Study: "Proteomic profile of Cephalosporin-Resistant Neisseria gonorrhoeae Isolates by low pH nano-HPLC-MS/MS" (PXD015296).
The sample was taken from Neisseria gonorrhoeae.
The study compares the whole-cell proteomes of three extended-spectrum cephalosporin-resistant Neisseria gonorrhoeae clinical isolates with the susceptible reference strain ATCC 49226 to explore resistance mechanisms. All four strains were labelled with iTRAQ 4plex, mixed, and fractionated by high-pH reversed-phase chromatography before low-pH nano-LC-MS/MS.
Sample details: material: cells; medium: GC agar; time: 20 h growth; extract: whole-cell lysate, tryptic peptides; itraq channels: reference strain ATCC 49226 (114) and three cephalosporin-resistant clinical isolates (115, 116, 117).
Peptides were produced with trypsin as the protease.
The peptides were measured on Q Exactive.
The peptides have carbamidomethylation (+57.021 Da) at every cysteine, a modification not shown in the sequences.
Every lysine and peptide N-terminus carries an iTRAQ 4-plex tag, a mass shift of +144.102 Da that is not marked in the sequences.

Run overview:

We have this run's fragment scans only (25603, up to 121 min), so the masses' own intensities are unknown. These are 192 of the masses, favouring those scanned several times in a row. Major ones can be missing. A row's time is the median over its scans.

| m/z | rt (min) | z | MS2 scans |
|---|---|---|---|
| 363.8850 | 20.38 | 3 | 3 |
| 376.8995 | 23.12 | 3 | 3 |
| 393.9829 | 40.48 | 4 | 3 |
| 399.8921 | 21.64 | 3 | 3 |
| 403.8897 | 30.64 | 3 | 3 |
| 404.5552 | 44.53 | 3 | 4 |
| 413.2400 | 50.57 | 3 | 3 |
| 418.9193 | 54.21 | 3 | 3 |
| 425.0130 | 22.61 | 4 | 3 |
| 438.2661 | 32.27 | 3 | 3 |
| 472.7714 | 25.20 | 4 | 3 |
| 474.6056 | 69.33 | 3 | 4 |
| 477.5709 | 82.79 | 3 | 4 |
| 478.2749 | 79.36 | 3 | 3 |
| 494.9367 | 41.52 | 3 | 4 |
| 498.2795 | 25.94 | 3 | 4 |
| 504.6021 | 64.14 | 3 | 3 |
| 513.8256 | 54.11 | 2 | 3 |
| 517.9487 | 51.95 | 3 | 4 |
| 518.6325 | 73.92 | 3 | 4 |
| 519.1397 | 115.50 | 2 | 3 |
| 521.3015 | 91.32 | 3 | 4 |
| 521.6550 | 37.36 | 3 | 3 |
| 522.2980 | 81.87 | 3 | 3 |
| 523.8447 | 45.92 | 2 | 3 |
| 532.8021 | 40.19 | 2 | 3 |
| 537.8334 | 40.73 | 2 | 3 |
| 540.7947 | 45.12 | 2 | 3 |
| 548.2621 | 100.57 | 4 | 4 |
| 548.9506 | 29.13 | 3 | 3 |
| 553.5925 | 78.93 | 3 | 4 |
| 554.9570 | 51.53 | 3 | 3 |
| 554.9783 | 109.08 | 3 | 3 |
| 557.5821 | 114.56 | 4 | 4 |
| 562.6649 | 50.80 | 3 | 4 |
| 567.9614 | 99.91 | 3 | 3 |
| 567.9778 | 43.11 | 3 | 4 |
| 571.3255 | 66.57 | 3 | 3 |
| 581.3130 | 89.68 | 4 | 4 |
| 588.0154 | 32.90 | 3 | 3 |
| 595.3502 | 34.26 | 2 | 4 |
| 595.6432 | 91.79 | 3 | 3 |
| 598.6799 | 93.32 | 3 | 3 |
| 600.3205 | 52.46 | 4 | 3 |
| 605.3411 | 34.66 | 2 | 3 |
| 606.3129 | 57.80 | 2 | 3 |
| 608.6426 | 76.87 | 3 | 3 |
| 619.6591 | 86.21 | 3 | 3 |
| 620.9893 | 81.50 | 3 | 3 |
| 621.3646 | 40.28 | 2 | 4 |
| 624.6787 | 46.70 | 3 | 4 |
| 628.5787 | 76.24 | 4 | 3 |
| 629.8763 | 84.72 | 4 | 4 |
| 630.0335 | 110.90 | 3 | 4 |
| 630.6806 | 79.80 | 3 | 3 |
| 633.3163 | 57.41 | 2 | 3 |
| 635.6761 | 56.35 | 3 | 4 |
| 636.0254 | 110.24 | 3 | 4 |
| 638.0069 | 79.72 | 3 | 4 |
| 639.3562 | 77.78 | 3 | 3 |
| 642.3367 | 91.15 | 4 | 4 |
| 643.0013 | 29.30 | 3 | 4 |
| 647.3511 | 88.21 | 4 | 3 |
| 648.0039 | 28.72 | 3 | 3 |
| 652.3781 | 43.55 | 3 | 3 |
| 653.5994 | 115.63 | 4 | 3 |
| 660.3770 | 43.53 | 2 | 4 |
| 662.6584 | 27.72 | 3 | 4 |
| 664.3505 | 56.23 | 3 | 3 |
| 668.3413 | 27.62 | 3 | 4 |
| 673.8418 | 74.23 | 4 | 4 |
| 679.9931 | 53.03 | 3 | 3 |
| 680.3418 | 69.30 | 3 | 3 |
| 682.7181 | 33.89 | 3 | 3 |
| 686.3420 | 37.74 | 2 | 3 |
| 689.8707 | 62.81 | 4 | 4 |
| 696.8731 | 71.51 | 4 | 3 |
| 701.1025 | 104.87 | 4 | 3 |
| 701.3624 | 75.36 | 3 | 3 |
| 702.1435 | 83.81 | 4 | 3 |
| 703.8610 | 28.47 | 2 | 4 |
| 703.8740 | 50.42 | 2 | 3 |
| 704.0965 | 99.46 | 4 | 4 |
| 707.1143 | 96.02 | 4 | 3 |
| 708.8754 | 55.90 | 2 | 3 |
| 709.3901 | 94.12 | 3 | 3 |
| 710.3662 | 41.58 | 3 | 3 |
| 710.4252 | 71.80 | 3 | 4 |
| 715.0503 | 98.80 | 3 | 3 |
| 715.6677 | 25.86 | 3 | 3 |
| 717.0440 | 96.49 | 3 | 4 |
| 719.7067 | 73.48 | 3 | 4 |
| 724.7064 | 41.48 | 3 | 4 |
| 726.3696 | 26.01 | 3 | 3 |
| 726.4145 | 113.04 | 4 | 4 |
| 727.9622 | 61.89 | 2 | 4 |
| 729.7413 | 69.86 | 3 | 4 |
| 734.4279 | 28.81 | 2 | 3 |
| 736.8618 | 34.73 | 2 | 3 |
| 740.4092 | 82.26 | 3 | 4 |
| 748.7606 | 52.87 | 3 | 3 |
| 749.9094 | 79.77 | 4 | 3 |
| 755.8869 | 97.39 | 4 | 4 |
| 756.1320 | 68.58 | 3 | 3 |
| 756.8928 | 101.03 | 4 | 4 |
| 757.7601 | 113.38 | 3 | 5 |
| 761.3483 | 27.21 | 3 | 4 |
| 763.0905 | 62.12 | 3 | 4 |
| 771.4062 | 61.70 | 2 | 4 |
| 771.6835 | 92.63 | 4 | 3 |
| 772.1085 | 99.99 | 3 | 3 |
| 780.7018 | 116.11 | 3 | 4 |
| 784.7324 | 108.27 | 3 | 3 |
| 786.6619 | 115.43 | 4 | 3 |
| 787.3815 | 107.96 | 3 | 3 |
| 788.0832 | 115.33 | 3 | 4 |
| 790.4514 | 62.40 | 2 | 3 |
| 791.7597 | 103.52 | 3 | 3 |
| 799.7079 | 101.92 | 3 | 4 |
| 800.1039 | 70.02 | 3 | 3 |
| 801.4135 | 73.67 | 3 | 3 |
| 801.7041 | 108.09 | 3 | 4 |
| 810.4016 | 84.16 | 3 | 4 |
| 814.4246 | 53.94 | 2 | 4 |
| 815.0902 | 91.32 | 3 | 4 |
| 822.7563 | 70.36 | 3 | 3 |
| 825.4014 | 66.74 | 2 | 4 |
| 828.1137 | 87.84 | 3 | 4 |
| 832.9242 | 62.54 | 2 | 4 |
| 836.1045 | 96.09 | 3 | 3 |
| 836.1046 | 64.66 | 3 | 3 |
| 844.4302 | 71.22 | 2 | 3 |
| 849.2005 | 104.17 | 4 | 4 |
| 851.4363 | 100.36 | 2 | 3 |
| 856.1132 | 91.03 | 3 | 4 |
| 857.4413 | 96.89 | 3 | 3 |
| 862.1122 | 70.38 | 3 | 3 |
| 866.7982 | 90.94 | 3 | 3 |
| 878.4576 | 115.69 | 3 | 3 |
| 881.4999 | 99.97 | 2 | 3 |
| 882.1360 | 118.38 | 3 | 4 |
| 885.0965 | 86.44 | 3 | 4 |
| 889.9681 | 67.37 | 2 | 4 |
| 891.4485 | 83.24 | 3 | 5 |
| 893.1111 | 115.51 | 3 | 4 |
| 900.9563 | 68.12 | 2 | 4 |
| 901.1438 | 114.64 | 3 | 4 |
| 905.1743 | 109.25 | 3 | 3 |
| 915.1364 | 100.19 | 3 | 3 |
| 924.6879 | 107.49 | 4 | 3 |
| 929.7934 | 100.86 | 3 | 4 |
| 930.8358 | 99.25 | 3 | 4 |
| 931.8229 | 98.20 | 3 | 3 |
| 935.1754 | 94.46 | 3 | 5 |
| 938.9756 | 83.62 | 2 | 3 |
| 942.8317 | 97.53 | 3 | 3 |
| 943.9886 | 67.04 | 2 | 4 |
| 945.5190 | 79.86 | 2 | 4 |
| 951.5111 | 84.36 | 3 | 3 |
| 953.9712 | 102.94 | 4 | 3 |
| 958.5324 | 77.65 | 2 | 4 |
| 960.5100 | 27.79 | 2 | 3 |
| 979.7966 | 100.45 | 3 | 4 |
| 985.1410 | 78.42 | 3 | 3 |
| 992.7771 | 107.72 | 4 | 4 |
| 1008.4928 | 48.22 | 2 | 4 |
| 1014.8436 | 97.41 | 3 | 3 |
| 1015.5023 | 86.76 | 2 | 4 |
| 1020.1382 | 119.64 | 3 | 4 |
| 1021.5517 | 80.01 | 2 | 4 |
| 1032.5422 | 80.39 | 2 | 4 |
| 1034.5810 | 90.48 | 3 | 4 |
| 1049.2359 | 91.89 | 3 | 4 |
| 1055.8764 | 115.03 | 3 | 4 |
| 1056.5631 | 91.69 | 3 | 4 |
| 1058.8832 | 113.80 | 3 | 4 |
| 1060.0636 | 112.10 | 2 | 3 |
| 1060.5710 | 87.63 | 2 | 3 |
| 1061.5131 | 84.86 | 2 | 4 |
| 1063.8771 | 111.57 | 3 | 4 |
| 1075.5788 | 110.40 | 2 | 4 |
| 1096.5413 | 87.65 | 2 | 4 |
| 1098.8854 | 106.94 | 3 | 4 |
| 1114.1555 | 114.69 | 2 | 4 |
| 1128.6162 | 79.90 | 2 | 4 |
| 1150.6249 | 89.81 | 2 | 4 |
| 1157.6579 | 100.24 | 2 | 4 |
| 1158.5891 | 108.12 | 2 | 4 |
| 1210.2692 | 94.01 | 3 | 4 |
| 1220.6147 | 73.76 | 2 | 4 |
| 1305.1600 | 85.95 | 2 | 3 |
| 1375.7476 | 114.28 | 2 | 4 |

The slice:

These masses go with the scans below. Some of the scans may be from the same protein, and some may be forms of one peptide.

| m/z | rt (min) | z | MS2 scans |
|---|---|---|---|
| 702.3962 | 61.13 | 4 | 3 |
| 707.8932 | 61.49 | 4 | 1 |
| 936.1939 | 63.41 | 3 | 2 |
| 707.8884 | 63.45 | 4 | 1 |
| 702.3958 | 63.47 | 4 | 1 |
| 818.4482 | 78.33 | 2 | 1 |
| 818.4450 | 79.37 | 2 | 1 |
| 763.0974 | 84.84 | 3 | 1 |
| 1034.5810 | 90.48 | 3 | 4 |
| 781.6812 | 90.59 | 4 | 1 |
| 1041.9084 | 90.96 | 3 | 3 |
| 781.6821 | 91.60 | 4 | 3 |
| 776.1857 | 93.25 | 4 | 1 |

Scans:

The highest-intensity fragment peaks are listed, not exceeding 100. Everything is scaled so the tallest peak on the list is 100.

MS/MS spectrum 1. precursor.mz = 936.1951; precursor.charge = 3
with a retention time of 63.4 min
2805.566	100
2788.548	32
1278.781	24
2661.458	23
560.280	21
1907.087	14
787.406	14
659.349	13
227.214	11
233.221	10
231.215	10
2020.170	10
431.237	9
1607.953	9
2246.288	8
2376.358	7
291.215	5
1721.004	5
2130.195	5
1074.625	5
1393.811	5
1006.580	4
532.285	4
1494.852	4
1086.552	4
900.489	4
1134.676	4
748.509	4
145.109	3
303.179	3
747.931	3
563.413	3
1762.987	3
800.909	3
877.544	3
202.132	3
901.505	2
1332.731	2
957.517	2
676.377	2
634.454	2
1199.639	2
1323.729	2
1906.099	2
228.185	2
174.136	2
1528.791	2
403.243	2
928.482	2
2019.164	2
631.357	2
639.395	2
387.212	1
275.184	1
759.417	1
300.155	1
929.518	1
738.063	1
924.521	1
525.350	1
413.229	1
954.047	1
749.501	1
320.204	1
Putative peptide: GTQEVQLGEILTDKEENAKK
Assignment confidence: 99%
Fragment annotation: 1278.781 = y7; 560.280 = b4; 1907.087 = y13; 787.406 = b6; 659.349 = b5; 2020.170 = y14; 431.237 = b3; 1607.953 = y10; 2376.358 = y17; 291.215 = y1; 1721.004 = y11; 2130.195 = y15-H2O; 1074.625 = y15++; 1393.811 = y8; 1006.580 = y6; 532.285 = a4; 1494.852 = y9; 1086.552 = b9; 900.489 = b7; 145.109 = whole tag; 303.179 = b2; 747.931 = y9++; 563.413 = y2; 877.544 = y5; 202.132 = b1; 957.517 = b8; 634.454 = y3; 1199.639 = b10; 174.136 = a1; 1528.791 = b13; 403.243 = a3; 631.357 = a5; 275.184 = a2; 759.417 = a6; 300.155 = internal LGE; 929.518 = a8; 413.229 = b3-H2O; 954.047 = y13++

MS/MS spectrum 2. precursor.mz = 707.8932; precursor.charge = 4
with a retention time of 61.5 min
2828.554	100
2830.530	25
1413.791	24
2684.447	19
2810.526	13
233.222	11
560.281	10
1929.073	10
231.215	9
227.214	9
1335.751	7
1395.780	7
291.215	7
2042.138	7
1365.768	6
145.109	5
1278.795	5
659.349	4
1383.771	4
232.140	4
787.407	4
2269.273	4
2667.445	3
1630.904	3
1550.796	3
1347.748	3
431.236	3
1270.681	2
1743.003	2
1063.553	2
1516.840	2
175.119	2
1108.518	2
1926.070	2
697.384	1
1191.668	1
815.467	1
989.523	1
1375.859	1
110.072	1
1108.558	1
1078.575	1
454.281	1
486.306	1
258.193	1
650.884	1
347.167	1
Compared with scan 1, this peptide measures about 21.98 Da heavier. The peaks in common include that scan's b3, b4, b5, b6, y1 and y7. Shifted by that mass: scan 1's b13 to 1550.796, y9 to 1516.840, y11 to 1743.003, y13 to 1929.073, y14 to 2042.138.
Putative peptide: GTQEVQLGEILTDKEENAKK + a sodium ion in place of a proton (+21.982 Da) (site open)
Assignment confidence: 90%
Fragment annotation: 2828.554 = p; 1413.791 = b12; 560.281 = b4; 1929.073 = y13; 1395.780 = b12-H2O; 291.215 = y1; 2042.138 = y14; 145.109 = whole tag; 1278.795 = y7; 659.349 = b5; 787.407 = b6; 2269.273 = y16; 1550.796 = b13; 431.236 = b3; 1743.003 = y11; 1516.840 = y9; 815.467 = y10++

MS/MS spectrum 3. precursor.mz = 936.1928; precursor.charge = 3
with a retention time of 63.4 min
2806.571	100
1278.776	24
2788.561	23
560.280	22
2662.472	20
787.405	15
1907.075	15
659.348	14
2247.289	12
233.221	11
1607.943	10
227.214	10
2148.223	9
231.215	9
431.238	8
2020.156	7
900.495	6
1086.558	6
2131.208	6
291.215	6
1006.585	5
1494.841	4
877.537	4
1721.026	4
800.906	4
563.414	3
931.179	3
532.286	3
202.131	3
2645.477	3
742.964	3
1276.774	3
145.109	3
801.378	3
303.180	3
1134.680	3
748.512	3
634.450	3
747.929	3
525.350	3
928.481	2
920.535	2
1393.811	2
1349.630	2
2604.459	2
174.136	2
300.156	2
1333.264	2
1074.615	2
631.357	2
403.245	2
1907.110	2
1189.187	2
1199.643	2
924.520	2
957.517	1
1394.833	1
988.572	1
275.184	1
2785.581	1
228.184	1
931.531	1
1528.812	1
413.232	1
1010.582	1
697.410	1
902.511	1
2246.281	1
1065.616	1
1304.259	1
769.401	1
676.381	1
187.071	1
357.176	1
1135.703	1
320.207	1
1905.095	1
The same precursor as scan 1 and at about the same time. Shared peaks include that scan's y8, y9, y9++, y10, y11, y13, y14 and y15++.
Putative peptide: GTQEVQLGEILTDKEENAKK
Assignment confidence: 99%
Fragment annotation: 2806.571 = p; 1278.776 = y7; 560.280 = b4; 787.405 = b6; 1907.075 = y13; 659.348 = b5; 2247.289 = y16; 1607.943 = y10; 2148.223 = y15; 431.238 = b3; 2020.156 = y14; 900.495 = b7; 1086.558 = b9; 2131.208 = y15-NH3; 291.215 = y1; 1006.585 = y6; 1494.841 = y9; 877.537 = y5; 1721.026 = y11; 563.414 = y2; 532.286 = a4; 202.131 = b1; 145.109 = whole tag; 303.180 = b2; 634.450 = y3; 747.929 = y9++; 1393.811 = y8; 174.136 = a1; 300.156 = internal LGE; 1074.615 = y15++; 631.357 = a5; 403.245 = a3; 1199.643 = b10; 957.517 = b8; 988.572 = y6-H2O; 275.184 = a2; 1528.812 = b13; 413.232 = b3-H2O; 1010.582 = y14++; 697.410 = y8++; 1065.616 = y15-H2O++; 769.401 = b6-H2O; 187.071 = internal GE; 357.176 = internal QEV

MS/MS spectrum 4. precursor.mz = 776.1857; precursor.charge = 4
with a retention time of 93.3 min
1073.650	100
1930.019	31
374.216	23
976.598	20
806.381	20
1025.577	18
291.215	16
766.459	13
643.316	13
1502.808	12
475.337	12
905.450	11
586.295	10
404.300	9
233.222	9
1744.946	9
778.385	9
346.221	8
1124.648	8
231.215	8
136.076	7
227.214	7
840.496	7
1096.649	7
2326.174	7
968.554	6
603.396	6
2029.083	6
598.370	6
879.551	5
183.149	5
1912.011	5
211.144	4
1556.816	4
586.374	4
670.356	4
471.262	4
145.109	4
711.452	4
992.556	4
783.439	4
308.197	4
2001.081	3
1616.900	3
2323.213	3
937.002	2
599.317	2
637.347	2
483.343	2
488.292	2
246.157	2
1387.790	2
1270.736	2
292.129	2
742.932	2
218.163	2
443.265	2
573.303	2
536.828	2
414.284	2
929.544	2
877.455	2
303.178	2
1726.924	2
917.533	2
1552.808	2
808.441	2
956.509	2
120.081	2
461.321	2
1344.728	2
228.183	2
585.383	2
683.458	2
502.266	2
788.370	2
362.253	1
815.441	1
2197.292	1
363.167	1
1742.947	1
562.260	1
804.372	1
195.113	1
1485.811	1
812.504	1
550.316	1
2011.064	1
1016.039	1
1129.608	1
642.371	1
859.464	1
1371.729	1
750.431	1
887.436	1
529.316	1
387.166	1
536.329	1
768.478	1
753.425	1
Putative peptide: TGAPDGYVPLKDLEQGVPPLYQAIK
Assignment confidence: 99%
Fragment annotation: 1073.650 = y8; 1930.019 = b16; 374.216 = b3; 976.598 = y7; 806.381 = b7; 291.215 = y1; 766.459 = y5; 643.316 = b6; 1502.808 = b12; 475.337 = y3; 905.450 = b8; 586.295 = b5; 404.300 = y2; 1744.946 = b14; 778.385 = a7; 346.221 = a3; 136.076 = immonium Y; 840.496 = internal PLKDLE; 603.396 = y4; 2029.083 = b17; 598.370 = internal PLKD; 879.551 = y6; 183.149 = internal PL-CO; 1912.011 = b16-H2O; 211.144 = internal PL; 586.374 = y4-NH3; 670.356 = internal PPLYQA; 471.262 = internal PPLY; 145.109 = whole tag; 711.452 = internal PLKDL; 308.197 = internal PPL; 2001.081 = a17; 937.002 = b15++; 599.317 = internal PPLYQ; 483.343 = internal PLK; 246.157 = b1; 1387.790 = b11; 292.129 = internal YQ; 218.163 = a1; 573.303 = internal PLYQA; 877.455 = a8; 303.178 = b2; 1726.924 = b14-H2O; 956.509 = b16-H2O++; 585.383 = y4-H2O; 502.266 = internal PLYQ; 788.370 = b7-H2O; 2197.292 = y17; 363.167 = internal YQA; 195.113 = internal PP; 2011.064 = b17-H2O; 887.436 = b8-H2O

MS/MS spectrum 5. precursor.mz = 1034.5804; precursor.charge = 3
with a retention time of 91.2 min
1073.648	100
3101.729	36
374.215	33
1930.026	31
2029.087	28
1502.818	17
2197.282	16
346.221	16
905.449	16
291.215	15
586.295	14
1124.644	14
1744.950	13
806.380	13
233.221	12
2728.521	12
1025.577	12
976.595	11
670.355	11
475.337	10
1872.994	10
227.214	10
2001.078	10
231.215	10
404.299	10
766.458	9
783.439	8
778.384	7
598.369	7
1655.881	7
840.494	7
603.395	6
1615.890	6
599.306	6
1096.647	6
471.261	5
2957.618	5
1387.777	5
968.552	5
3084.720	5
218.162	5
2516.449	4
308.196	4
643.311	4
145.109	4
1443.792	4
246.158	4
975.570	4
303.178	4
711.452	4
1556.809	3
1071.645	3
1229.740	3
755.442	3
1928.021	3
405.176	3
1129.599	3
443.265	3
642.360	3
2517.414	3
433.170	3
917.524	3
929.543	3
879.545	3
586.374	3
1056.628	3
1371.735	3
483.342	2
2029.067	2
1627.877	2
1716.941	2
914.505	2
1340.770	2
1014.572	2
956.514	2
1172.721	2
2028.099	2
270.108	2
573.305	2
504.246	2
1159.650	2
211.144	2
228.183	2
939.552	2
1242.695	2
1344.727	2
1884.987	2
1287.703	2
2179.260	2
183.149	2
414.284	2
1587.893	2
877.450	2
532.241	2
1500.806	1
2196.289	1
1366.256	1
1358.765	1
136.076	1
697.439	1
The same neutral mass as scan 4, in a different charge state, but 2 min earlier. Recurring here: that scan's y2, y3, y4, y5, y6, y7, y8 and y17.
Putative peptide: TGAPDGYVPLKDLEQGVPPLYQAIK
Assignment confidence: 99%
Fragment annotation: 1073.648 = y8; 3101.729 = p; 374.215 = b3; 1930.026 = b16; 2029.087 = b17; 1502.818 = b12; 2197.282 = y17; 346.221 = a3; 905.449 = b8; 291.215 = y1; 586.295 = b5; 1744.950 = b14; 806.380 = b7; 2728.521 = y22; 976.595 = y7; 670.355 = internal PPLYQA; 475.337 = y3; 1872.994 = b15; 2001.078 = a17; 404.299 = y2; 766.458 = y5; 778.384 = a7; 598.369 = internal PLKD; 840.494 = internal PLKDLE; 603.395 = y4; 1615.890 = b13; 471.261 = internal PPLY; 1387.777 = b11; 218.162 = a1; 2516.449 = y20; 308.196 = internal PPL; 643.311 = b6; 145.109 = whole tag; 246.158 = b1; 303.178 = b2; 711.452 = internal PLKDL; 1229.740 = y10; 433.170 = internal PDGY; 879.545 = y6; 586.374 = y4-NH3; 1056.628 = y8-NH3; 483.342 = internal PLK; 1716.941 = a14; 1340.770 = y11-NH3; 956.514 = b16-H2O++; 1172.721 = y9; 270.108 = internal PDG; 573.305 = internal PLYQA; 211.144 = internal PL; 2179.260 = y17-H2O; 183.149 = internal PL-CO; 1587.893 = a13; 877.450 = a8; 532.241 = internal PDGYV; 136.076 = immonium Y

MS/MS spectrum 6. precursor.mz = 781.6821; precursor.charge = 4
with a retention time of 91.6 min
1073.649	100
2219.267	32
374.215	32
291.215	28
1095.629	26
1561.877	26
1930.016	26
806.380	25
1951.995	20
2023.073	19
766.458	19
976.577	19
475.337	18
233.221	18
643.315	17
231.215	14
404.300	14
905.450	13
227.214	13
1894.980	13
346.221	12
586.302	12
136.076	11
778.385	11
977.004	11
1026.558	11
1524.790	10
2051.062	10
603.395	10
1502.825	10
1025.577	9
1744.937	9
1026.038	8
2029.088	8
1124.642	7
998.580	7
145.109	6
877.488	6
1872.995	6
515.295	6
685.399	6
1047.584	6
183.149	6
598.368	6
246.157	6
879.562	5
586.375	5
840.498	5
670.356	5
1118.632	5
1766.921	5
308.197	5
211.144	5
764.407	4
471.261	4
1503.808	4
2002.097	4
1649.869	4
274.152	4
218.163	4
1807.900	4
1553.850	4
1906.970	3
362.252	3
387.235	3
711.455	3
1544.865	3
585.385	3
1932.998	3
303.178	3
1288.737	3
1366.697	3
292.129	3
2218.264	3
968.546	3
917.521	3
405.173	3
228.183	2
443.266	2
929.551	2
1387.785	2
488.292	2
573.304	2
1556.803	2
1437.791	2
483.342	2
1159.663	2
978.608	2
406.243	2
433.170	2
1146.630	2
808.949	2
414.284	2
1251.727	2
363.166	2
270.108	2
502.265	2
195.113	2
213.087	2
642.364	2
Compared with scan 5, this peptide measures about 21.98 Da heavier. Shared peaks include that scan's b8, b11, y1, y2, y3, y4, y5 and y8. Moved by the same mass: scan 5's b14 to 1766.921, b15 to 1894.980, b16 to 1951.995, b17 to 2051.062, y17 to 2219.267.
Putative peptide: TGAPDGYVPLKDLEQGVPPLYQAIK plus a sodium ion in place of a proton (+21.982 Da), site not determined
Assignment confidence: 90%
Fragment annotation: 1073.649 = y8; 2219.267 = y17; 374.215 = b3; 291.215 = y1; 806.380 = b7; 1951.995 = b16; 2023.073 = a17; 766.458 = y5; 475.337 = y3; 643.315 = b6; 404.300 = y2; 905.450 = b8; 1894.980 = b15; 346.221 = a3; 586.302 = b5; 136.076 = immonium Y; 778.385 = a7; 2051.062 = b17; 603.395 = y4; 1026.038 = b17++; 145.109 = whole tag; 183.149 = internal PL-CO; 598.368 = internal PLKD; 246.157 = b1; 670.356 = internal PPLYQA; 1766.921 = b14; 308.197 = internal PPL; 211.144 = internal PL; 471.261 = internal PPLY; 218.163 = a1; 711.455 = internal PLKDL; 585.385 = y4-H2O; 303.178 = b2; 292.129 = internal YQ; 1387.785 = b11; 573.304 = internal PLYQA; 483.342 = internal PLK; 1159.663 = y18++; 433.170 = internal PDGY; 363.166 = internal YQA; 270.108 = internal PDG; 502.265 = internal PLYQ; 195.113 = internal PP; 213.087 = internal PD

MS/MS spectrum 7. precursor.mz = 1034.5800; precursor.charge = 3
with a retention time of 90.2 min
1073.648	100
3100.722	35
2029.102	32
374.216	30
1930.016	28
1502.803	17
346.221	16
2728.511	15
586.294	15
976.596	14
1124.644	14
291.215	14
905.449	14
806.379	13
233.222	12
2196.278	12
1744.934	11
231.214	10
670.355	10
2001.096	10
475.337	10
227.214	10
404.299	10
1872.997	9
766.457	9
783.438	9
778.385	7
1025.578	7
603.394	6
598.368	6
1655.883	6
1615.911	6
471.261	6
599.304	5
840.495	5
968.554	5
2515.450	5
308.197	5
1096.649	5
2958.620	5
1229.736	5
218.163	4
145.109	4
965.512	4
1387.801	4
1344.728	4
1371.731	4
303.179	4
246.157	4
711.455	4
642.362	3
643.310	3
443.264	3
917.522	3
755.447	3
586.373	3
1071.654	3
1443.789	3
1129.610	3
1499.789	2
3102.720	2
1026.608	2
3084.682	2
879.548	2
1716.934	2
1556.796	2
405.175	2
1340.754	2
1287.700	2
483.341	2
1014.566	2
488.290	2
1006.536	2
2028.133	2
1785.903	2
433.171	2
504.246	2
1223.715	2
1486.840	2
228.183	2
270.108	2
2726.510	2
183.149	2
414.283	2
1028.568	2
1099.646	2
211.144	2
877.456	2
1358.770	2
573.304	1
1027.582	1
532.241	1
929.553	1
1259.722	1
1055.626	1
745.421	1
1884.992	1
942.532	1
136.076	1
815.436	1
Same precursor as scan 5. The peaks in common include scan 5's y3, y4, y5, y6, y7, y8, y10 and y22.
Putative peptide: TGAPDGYVPLKDLEQGVPPLYQAIK
Assignment confidence: 99%
Fragment annotation: 1073.648 = y8; 2029.102 = b17; 374.216 = b3; 1930.016 = b16; 1502.803 = b12; 346.221 = a3; 2728.511 = y22; 586.294 = b5; 976.596 = y7; 291.215 = y1; 905.449 = b8; 806.379 = b7; 1744.934 = b14; 670.355 = internal PPLYQA; 2001.096 = a17; 475.337 = y3; 404.299 = y2; 1872.997 = b15; 766.457 = y5; 778.385 = a7; 603.394 = y4; 598.368 = internal PLKD; 471.261 = internal PPLY; 840.495 = internal PLKDLE; 308.197 = internal PPL; 1229.736 = y10; 218.163 = a1; 145.109 = whole tag; 965.512 = b16++; 303.179 = b2; 246.157 = b1; 711.455 = internal PLKDL; 643.310 = b6; 586.373 = y4-NH3; 879.548 = y6; 1716.934 = a14; 483.341 = internal PLK; 1006.536 = b17-NH3++; 433.171 = internal PDGY; 1486.840 = y12; 270.108 = internal PDG; 183.149 = internal PL-CO; 1028.568 = p-H2O+++; 211.144 = internal PL; 877.456 = a8; 573.304 = internal PLYQA; 532.241 = internal PDGYV; 136.076 = immonium Y

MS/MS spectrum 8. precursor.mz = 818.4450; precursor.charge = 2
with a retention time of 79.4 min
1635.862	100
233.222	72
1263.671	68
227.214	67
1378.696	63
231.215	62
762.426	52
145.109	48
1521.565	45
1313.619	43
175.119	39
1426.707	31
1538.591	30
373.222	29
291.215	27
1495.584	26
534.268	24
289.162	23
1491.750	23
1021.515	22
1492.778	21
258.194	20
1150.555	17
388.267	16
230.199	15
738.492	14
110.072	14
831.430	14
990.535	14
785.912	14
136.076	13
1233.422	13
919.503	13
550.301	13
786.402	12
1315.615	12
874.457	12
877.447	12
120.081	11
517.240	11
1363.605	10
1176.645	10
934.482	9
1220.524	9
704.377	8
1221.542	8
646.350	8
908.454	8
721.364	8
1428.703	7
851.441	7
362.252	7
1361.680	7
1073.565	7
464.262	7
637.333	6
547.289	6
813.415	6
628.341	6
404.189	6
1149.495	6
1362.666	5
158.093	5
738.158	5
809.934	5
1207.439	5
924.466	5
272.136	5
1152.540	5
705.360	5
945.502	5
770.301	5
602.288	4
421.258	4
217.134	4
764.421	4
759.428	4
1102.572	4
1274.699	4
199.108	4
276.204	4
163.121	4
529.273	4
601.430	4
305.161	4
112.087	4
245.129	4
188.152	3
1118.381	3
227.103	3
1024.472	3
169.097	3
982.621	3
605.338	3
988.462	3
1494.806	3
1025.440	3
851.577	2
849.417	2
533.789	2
Putative peptide: IDSSVIDAQVAAFR
Assignment confidence: 99%
Fragment annotation: 1263.671 = y12; 1378.696 = y13; 762.426 = y7; 145.109 = whole tag; 175.119 = y1; 373.222 = b2; 258.194 = b1; 230.199 = a1; 990.535 = y9; 874.457 = b7; 877.447 = y8; 120.081 = immonium F; 1176.645 = y11; 646.350 = b5; 1361.680 = y13-NH3; 1073.565 = b9; 464.262 = y4; 547.289 = b4; 628.341 = b5-H2O; 158.093 = y1-NH3; 809.934 = p-NH3++; 945.502 = b8; 759.428 = b6; 529.273 = b4-H2O; 305.161 = y2-NH3; 112.087 = immonium R-NH3
Apparently also in the isolation window: IYESM(+15.99)FGIPFDR (2+, m/z 817.90): 421.258 = b2; 534.268 = y4; 550.301 = b3; 637.333 = b4; 704.377 = y6; 851.441 = y7; 988.462 = b7

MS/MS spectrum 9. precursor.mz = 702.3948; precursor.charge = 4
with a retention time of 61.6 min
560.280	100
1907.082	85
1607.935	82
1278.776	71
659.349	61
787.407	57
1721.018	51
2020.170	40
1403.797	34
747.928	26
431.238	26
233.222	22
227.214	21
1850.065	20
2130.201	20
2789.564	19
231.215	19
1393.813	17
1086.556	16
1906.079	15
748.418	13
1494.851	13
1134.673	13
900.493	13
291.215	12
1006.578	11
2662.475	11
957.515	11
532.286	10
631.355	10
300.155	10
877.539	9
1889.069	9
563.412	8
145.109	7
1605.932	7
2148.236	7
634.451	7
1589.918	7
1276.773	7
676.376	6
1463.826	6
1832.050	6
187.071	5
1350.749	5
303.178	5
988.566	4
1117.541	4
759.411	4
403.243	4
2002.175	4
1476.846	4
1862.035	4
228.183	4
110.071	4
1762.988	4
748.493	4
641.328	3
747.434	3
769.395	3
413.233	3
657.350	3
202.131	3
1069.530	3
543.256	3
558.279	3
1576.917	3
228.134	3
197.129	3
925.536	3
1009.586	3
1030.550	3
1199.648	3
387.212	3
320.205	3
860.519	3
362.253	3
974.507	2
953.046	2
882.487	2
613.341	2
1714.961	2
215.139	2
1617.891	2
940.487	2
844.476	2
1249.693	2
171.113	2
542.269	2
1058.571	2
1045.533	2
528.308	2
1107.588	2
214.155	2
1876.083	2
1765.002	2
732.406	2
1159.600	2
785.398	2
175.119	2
Same neutral mass as scan 3, in a different charge state, but 2 min earlier. The peaks in common include that scan's y8, y9, y9++, y10, y11, y13, y14 and y15.
Putative peptide: GTQEVQLGEILTDKEENAKK
Assignment confidence: 99%
Fragment annotation: 560.280 = b4; 1907.082 = y13; 1607.935 = y10; 1278.776 = y7; 659.349 = b5; 787.407 = b6; 1721.018 = y11; 2020.170 = y14; 747.928 = y9++; 431.238 = b3; 1850.065 = y12; 2130.201 = y15-H2O; 1393.813 = y8; 1086.556 = b9; 1494.851 = y9; 900.493 = b7; 291.215 = y1; 1006.578 = y6; 957.515 = b8; 532.286 = a4; 631.355 = a5; 300.155 = internal LGE; 877.539 = y5; 1889.069 = y13-H2O; 563.412 = y2; 145.109 = whole tag; 2148.236 = y15; 634.451 = y3; 1589.918 = y10-H2O; 1832.050 = y12-H2O; 187.071 = internal GE; 303.178 = b2; 988.566 = y6-H2O; 759.411 = a6; 403.243 = a3; 1476.846 = y9-H2O; 748.493 = y4; 769.395 = b6-H2O; 202.131 = b1; 1069.530 = b9-NH3; 543.256 = b4-NH3; 228.134 = internal VQ; 197.129 = internal LT-H2O; 925.536 = y12++; 1199.648 = b10; 882.487 = b7-H2O; 215.139 = internal LT; 940.487 = b8-NH3; 171.113 = internal LG; 542.269 = b4-H2O

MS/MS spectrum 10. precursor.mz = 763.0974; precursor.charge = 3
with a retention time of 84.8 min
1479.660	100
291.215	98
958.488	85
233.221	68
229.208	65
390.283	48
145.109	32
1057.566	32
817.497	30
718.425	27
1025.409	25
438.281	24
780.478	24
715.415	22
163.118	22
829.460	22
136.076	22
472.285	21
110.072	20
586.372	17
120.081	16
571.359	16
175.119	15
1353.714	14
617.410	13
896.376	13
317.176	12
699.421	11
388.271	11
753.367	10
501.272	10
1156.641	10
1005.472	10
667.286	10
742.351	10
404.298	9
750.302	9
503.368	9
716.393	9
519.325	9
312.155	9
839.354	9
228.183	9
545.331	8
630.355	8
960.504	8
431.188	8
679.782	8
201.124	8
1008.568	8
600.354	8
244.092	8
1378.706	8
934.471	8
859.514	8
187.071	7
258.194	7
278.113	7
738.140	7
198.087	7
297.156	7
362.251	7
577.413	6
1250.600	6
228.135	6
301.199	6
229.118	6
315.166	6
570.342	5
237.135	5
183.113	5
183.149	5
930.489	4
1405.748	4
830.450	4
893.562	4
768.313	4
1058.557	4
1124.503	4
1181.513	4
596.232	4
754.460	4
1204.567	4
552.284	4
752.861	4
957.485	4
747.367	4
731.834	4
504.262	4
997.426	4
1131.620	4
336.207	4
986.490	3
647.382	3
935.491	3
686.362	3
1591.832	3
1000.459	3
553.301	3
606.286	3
Putative peptide: QSLLENEVVNTVVAQEVK
Assignment confidence: 99%
Fragment annotation: 291.215 = y1; 958.488 = b7; 390.283 = y2; 145.109 = whole tag; 1057.566 = b8; 817.497 = y6; 718.425 = y5; 715.415 = b5; 829.460 = b6; 586.372 = b4; 1353.714 = b11-H2O; 1156.641 = b9; 519.325 = y3; 630.355 = y4-NH3; 297.156 = internal VNT-H2O; 315.166 = internal VNT; 647.382 = y4

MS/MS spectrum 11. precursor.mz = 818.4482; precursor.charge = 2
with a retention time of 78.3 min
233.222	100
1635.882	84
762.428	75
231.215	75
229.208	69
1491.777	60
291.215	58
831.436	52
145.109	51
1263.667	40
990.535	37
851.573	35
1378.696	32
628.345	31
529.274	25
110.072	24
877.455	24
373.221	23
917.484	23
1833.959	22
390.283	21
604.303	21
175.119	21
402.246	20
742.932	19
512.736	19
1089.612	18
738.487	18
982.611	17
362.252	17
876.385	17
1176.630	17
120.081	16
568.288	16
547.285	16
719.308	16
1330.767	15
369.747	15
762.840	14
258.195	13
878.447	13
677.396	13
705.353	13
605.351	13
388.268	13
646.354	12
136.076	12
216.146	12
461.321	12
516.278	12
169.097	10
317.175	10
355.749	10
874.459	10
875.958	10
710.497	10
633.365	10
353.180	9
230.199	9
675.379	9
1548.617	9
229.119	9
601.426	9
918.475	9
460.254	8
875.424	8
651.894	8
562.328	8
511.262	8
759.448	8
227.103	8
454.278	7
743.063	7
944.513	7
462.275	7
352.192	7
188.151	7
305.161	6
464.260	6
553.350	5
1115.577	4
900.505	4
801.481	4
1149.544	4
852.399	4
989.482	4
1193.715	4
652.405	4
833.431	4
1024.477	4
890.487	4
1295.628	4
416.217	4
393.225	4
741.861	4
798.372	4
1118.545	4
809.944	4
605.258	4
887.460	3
The same precursor as scan 8. Shared peaks include that scan's y1, y4, y7, y8, y9, y11, y12 and y13.
Putative peptide: IDSSVIDAQVAAFR
Assignment confidence: 99%
Fragment annotation: 1635.882 = p; 762.428 = y7; 145.109 = whole tag; 1263.667 = y12; 990.535 = y9; 1378.696 = y13; 628.345 = b5-H2O; 529.274 = b4-H2O; 877.455 = y8; 373.221 = b2; 175.119 = y1; 1089.612 = y10; 1176.630 = y11; 120.081 = immonium F; 547.285 = b4; 258.195 = b1; 646.354 = b5; 874.459 = b7; 230.199 = a1; 460.254 = b3; 759.448 = b6; 305.161 = y2-NH3; 464.260 = y4; 393.225 = y3; 809.944 = p-NH3++

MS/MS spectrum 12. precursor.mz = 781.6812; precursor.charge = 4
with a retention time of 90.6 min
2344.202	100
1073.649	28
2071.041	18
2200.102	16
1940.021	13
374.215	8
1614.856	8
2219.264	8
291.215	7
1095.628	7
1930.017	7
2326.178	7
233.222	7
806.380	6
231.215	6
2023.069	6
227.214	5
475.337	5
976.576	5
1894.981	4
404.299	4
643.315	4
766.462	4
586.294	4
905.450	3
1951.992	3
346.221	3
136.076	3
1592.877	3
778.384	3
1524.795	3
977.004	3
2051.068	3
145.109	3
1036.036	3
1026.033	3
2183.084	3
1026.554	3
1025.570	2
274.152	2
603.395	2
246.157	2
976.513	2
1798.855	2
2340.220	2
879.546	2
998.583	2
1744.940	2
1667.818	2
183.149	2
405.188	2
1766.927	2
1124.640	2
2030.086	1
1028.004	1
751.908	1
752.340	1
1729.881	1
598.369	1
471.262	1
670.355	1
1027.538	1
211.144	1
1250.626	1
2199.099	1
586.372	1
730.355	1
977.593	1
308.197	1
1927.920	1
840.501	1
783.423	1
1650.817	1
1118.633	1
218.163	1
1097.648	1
The same precursor as scan 6. A modification may sit on another residue here, which would move the fragments between the two sites. Recurring here: scan 6's b17++, y1, y2, y3, y4, y5, y8 and y17.
Putative peptide: TGAPDGYVPLKDLEQGVPPLYQAIK with a sodium ion in place of a proton (+21.982 Da) (unlocalised)
Assignment confidence: 90%
Fragment annotation: 1073.649 = y8; 374.215 = b3; 2219.264 = y17; 291.215 = y1; 806.380 = b7; 2023.069 = a17; 475.337 = y3; 1894.981 = b15; 404.299 = y2; 643.315 = b6; 766.462 = y5; 586.294 = b5; 905.450 = b8; 1951.992 = b16; 346.221 = a3; 136.076 = immonium Y; 778.384 = a7; 1524.795 = b12; 2051.068 = b17; 145.109 = whole tag; 1026.033 = b17++; 603.395 = y4; 246.157 = b1; 976.513 = b16++; 879.546 = y6; 1766.927 = b14; 471.262 = internal PPLY; 670.355 = internal PPLYQA; 586.372 = y4-NH3; 308.197 = internal PPL; 218.163 = a1

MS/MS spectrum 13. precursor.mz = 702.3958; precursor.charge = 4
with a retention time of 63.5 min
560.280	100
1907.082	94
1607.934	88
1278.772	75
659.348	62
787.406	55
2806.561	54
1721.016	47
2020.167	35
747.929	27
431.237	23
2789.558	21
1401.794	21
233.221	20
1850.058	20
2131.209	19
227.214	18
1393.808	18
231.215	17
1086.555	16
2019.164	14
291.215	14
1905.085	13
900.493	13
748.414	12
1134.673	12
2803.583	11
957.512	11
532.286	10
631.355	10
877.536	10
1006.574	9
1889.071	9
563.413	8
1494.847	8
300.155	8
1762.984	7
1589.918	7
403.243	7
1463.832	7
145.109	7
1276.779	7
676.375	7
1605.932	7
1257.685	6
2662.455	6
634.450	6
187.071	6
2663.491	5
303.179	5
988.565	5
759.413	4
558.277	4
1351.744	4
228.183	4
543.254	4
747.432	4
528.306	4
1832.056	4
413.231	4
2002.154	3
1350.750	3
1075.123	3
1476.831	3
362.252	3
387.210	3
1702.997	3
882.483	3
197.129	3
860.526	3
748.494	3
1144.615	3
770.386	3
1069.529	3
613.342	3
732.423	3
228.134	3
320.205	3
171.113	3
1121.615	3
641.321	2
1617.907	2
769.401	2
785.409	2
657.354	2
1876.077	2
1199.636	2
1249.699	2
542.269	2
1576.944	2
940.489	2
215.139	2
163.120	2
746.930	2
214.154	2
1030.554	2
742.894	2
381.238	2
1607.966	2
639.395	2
Same neutral mass as scan 3, at another charge and at about the same time. Shared peaks include scan 3's y7, y8, y9, y9++, y10, y11, y13 and y14.
Putative peptide: GTQEVQLGEILTDKEENAKK
Assignment confidence: 99%
Fragment annotation: 560.280 = b4; 1907.082 = y13; 1607.934 = y10; 1278.772 = y7; 659.348 = b5; 787.406 = b6; 2806.561 = p; 1721.016 = y11; 2020.167 = y14; 747.929 = y9++; 431.237 = b3; 1850.058 = y12; 2131.209 = y15-NH3; 1393.808 = y8; 1086.555 = b9; 291.215 = y1; 900.493 = b7; 957.512 = b8; 532.286 = a4; 631.355 = a5; 877.536 = y5; 1006.574 = y6; 1889.071 = y13-H2O; 563.413 = y2; 1494.847 = y9; 300.155 = internal LGE; 1589.918 = y10-H2O; 403.243 = a3; 145.109 = whole tag; 634.450 = y3; 187.071 = internal GE; 303.179 = b2; 988.565 = y6-H2O; 759.413 = a6; 543.254 = b4-NH3; 1832.056 = y12-H2O; 413.231 = b3-H2O; 2002.154 = y14-H2O; 1476.831 = y9-H2O; 1702.997 = y11-H2O; 882.483 = b7-H2O; 197.129 = internal LT-H2O; 748.494 = y4; 770.386 = b6-NH3; 1069.529 = b9-NH3; 228.134 = internal VQ; 171.113 = internal LG; 769.401 = b6-H2O; 1199.636 = b10; 542.269 = b4-H2O; 940.489 = b8-NH3; 215.139 = internal LT

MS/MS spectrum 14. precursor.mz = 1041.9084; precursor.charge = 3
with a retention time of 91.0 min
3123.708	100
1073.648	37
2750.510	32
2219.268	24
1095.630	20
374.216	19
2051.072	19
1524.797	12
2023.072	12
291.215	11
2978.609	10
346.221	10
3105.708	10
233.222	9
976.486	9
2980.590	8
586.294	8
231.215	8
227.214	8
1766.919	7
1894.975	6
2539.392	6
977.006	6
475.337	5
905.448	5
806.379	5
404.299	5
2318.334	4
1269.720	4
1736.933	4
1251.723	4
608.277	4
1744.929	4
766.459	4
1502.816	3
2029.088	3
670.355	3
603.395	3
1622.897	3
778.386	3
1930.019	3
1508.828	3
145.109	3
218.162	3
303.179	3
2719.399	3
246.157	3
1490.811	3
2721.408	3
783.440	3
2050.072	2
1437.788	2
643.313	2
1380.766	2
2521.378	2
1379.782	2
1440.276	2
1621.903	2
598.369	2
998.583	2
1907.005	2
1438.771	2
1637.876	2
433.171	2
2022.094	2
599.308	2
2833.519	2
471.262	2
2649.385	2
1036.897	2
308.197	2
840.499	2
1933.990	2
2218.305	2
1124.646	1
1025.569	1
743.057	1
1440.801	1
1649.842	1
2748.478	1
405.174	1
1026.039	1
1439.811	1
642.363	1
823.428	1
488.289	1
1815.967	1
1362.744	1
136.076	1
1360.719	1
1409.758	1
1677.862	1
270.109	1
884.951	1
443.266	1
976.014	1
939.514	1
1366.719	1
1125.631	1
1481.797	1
Same neutral mass and time as scan 6, whose b17, b17++, y2, y3, y4, y5, y8 and y17 recur. So this is probably the same peptide, although on its own this scan gives no match.
Putative peptide: none found

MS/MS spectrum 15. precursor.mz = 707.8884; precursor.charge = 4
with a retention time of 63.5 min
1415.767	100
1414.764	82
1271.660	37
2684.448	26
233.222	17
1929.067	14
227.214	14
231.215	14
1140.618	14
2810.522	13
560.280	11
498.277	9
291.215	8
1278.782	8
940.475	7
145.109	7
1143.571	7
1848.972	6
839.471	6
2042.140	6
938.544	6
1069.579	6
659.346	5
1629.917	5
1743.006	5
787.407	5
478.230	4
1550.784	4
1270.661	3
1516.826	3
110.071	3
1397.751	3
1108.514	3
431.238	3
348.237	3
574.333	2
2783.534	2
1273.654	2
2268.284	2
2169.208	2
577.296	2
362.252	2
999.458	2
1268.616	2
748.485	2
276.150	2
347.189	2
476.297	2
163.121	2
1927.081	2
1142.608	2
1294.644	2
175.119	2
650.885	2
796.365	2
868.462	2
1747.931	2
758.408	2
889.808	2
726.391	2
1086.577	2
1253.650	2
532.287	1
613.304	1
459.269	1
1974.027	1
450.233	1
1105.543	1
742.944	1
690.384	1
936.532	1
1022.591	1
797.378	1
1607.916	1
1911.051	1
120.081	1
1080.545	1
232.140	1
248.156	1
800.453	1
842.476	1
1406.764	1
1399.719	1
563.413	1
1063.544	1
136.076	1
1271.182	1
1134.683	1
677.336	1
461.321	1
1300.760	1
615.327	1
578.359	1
The same precursor as scan 2, but 2 min later. The peaks in common include that scan's b6, b13, y1, y7, y9, y11, y13 and y14.
Putative peptide: GTQEVQLGEILTDKEENAKK + a sodium ion in place of a proton (+21.982 Da) (site open)
Assignment confidence: 90%
Fragment annotation: 1415.767 = y8; 1929.067 = y13; 560.280 = b4; 291.215 = y1; 1278.782 = y7; 940.475 = b8-NH3; 145.109 = whole tag; 2042.140 = y14; 659.346 = b5; 1629.917 = y10; 1743.006 = y11; 787.407 = b6; 1550.784 = b13; 1516.826 = y9; 431.238 = b3; 748.485 = y4; 532.287 = a4; 936.532 = y12++; 1911.051 = y13-H2O; 563.413 = y2

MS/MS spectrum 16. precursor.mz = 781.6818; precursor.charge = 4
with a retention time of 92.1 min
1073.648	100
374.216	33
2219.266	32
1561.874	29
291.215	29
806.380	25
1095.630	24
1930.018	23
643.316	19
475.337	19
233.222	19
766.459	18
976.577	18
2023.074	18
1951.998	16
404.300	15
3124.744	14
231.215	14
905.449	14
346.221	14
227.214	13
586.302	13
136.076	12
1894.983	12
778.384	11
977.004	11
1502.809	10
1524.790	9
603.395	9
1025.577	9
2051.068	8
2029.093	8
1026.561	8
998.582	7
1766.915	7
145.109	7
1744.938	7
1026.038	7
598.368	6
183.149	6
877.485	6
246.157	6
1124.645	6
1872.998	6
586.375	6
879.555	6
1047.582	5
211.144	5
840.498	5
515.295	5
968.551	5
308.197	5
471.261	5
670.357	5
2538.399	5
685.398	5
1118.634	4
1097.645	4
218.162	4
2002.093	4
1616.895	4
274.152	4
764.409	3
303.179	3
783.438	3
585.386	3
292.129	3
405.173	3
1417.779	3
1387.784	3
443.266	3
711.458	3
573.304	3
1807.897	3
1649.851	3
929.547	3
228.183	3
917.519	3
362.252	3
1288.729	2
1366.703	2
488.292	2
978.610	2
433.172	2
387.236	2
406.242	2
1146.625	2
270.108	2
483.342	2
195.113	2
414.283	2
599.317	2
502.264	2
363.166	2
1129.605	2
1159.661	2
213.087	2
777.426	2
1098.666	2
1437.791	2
Same precursor as scan 6. Recurring here: scan 6's y1, y2, y3, y4, y5, y8, y17 and y18++.
Putative peptide: TGAPDGYVPLKDLEQGVPPLYQAIK with a sodium ion in place of a proton (+21.982 Da) (unlocalised)
Assignment confidence: 90%
Fragment annotation: 1073.648 = y8; 374.216 = b3; 2219.266 = y17; 291.215 = y1; 806.380 = b7; 643.316 = b6; 475.337 = y3; 766.459 = y5; 2023.074 = a17; 1951.998 = b16; 404.300 = y2; 905.449 = b8; 346.221 = a3; 136.076 = immonium Y; 1894.983 = b15; 778.384 = a7; 1502.809 = b12; 603.395 = y4; 2051.068 = b17; 1766.915 = b14; 145.109 = whole tag; 1026.038 = b17++; 598.368 = internal PLKD; 183.149 = internal PL-CO; 246.157 = b1; 211.144 = internal PL; 308.197 = internal PPL; 471.261 = internal PPLY; 670.357 = internal PPLYQA; 2538.399 = y20; 218.162 = a1; 303.179 = b2; 585.386 = y4-H2O; 292.129 = internal YQ; 1387.784 = b11; 711.458 = internal PLKDL; 573.304 = internal PLYQA; 433.172 = internal PDGY; 270.108 = internal PDG; 483.342 = internal PLK; 195.113 = internal PP; 599.317 = internal PPLYQ; 502.264 = internal PLYQ; 363.166 = internal YQA; 1159.661 = y18++; 213.087 = internal PD; 777.426 = p-NH3++++

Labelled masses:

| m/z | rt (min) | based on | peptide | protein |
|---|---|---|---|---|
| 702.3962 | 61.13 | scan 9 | GTQEVQLGEILTDKEENAKK | cbf2 |
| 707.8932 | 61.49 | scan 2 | GTQEVQLGEILTDKEENAKK, carrying a sodium ion in place of a proton (+21.982 Da) at an undetermined site | cbf2 |
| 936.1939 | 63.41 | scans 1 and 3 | GTQEVQLGEILTDKEENAKK | cbf2 |
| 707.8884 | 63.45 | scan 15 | GTQEVQLGEILTDKEENAKK, carrying a sodium ion in place of a proton (+21.982 Da) at an undetermined site | cbf2 |
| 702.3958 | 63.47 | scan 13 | GTQEVQLGEILTDKEENAKK | cbf2 |
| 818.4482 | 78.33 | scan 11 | IDSSVIDAQVAAFR | cbf2 |
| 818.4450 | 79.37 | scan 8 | IDSSVIDAQVAAFR | cbf2 |
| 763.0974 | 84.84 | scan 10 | QSLLENEVVNTVVAQEVK | cbf2 |
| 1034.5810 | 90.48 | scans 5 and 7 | TGAPDGYVPLKDLEQGVPPLYQAIK | cbf2 |
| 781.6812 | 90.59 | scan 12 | TGAPDGYVPLKDLEQGVPPLYQAIK with a sodium ion in place of a proton (+21.982 Da); the site is not settled | cbf2 |
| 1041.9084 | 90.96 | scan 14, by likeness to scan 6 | TGAPDGYVPLKDLEQGVPPLYQAIK with a sodium ion in place of a proton (+21.982 Da); the site is not settled | cbf2 |
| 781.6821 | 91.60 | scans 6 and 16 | TGAPDGYVPLKDLEQGVPPLYQAIK and a sodium ion in place of a proton (+21.982 Da), position not fixed by the fragments | cbf2 |
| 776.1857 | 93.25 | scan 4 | TGAPDGYVPLKDLEQGVPPLYQAIK | cbf2 |

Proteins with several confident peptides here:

- Scans 1, 2, 3, 4, 5, 6, 7, 8, 9, 10, 11, 12, 13, 15 and 16: 4 peptides of peptidylprolyl isomerase (cbf2, A0A1D3HIX3). These scans cover residues 31-44, 58-75, 151-170 and 197-221 of its 288 residues.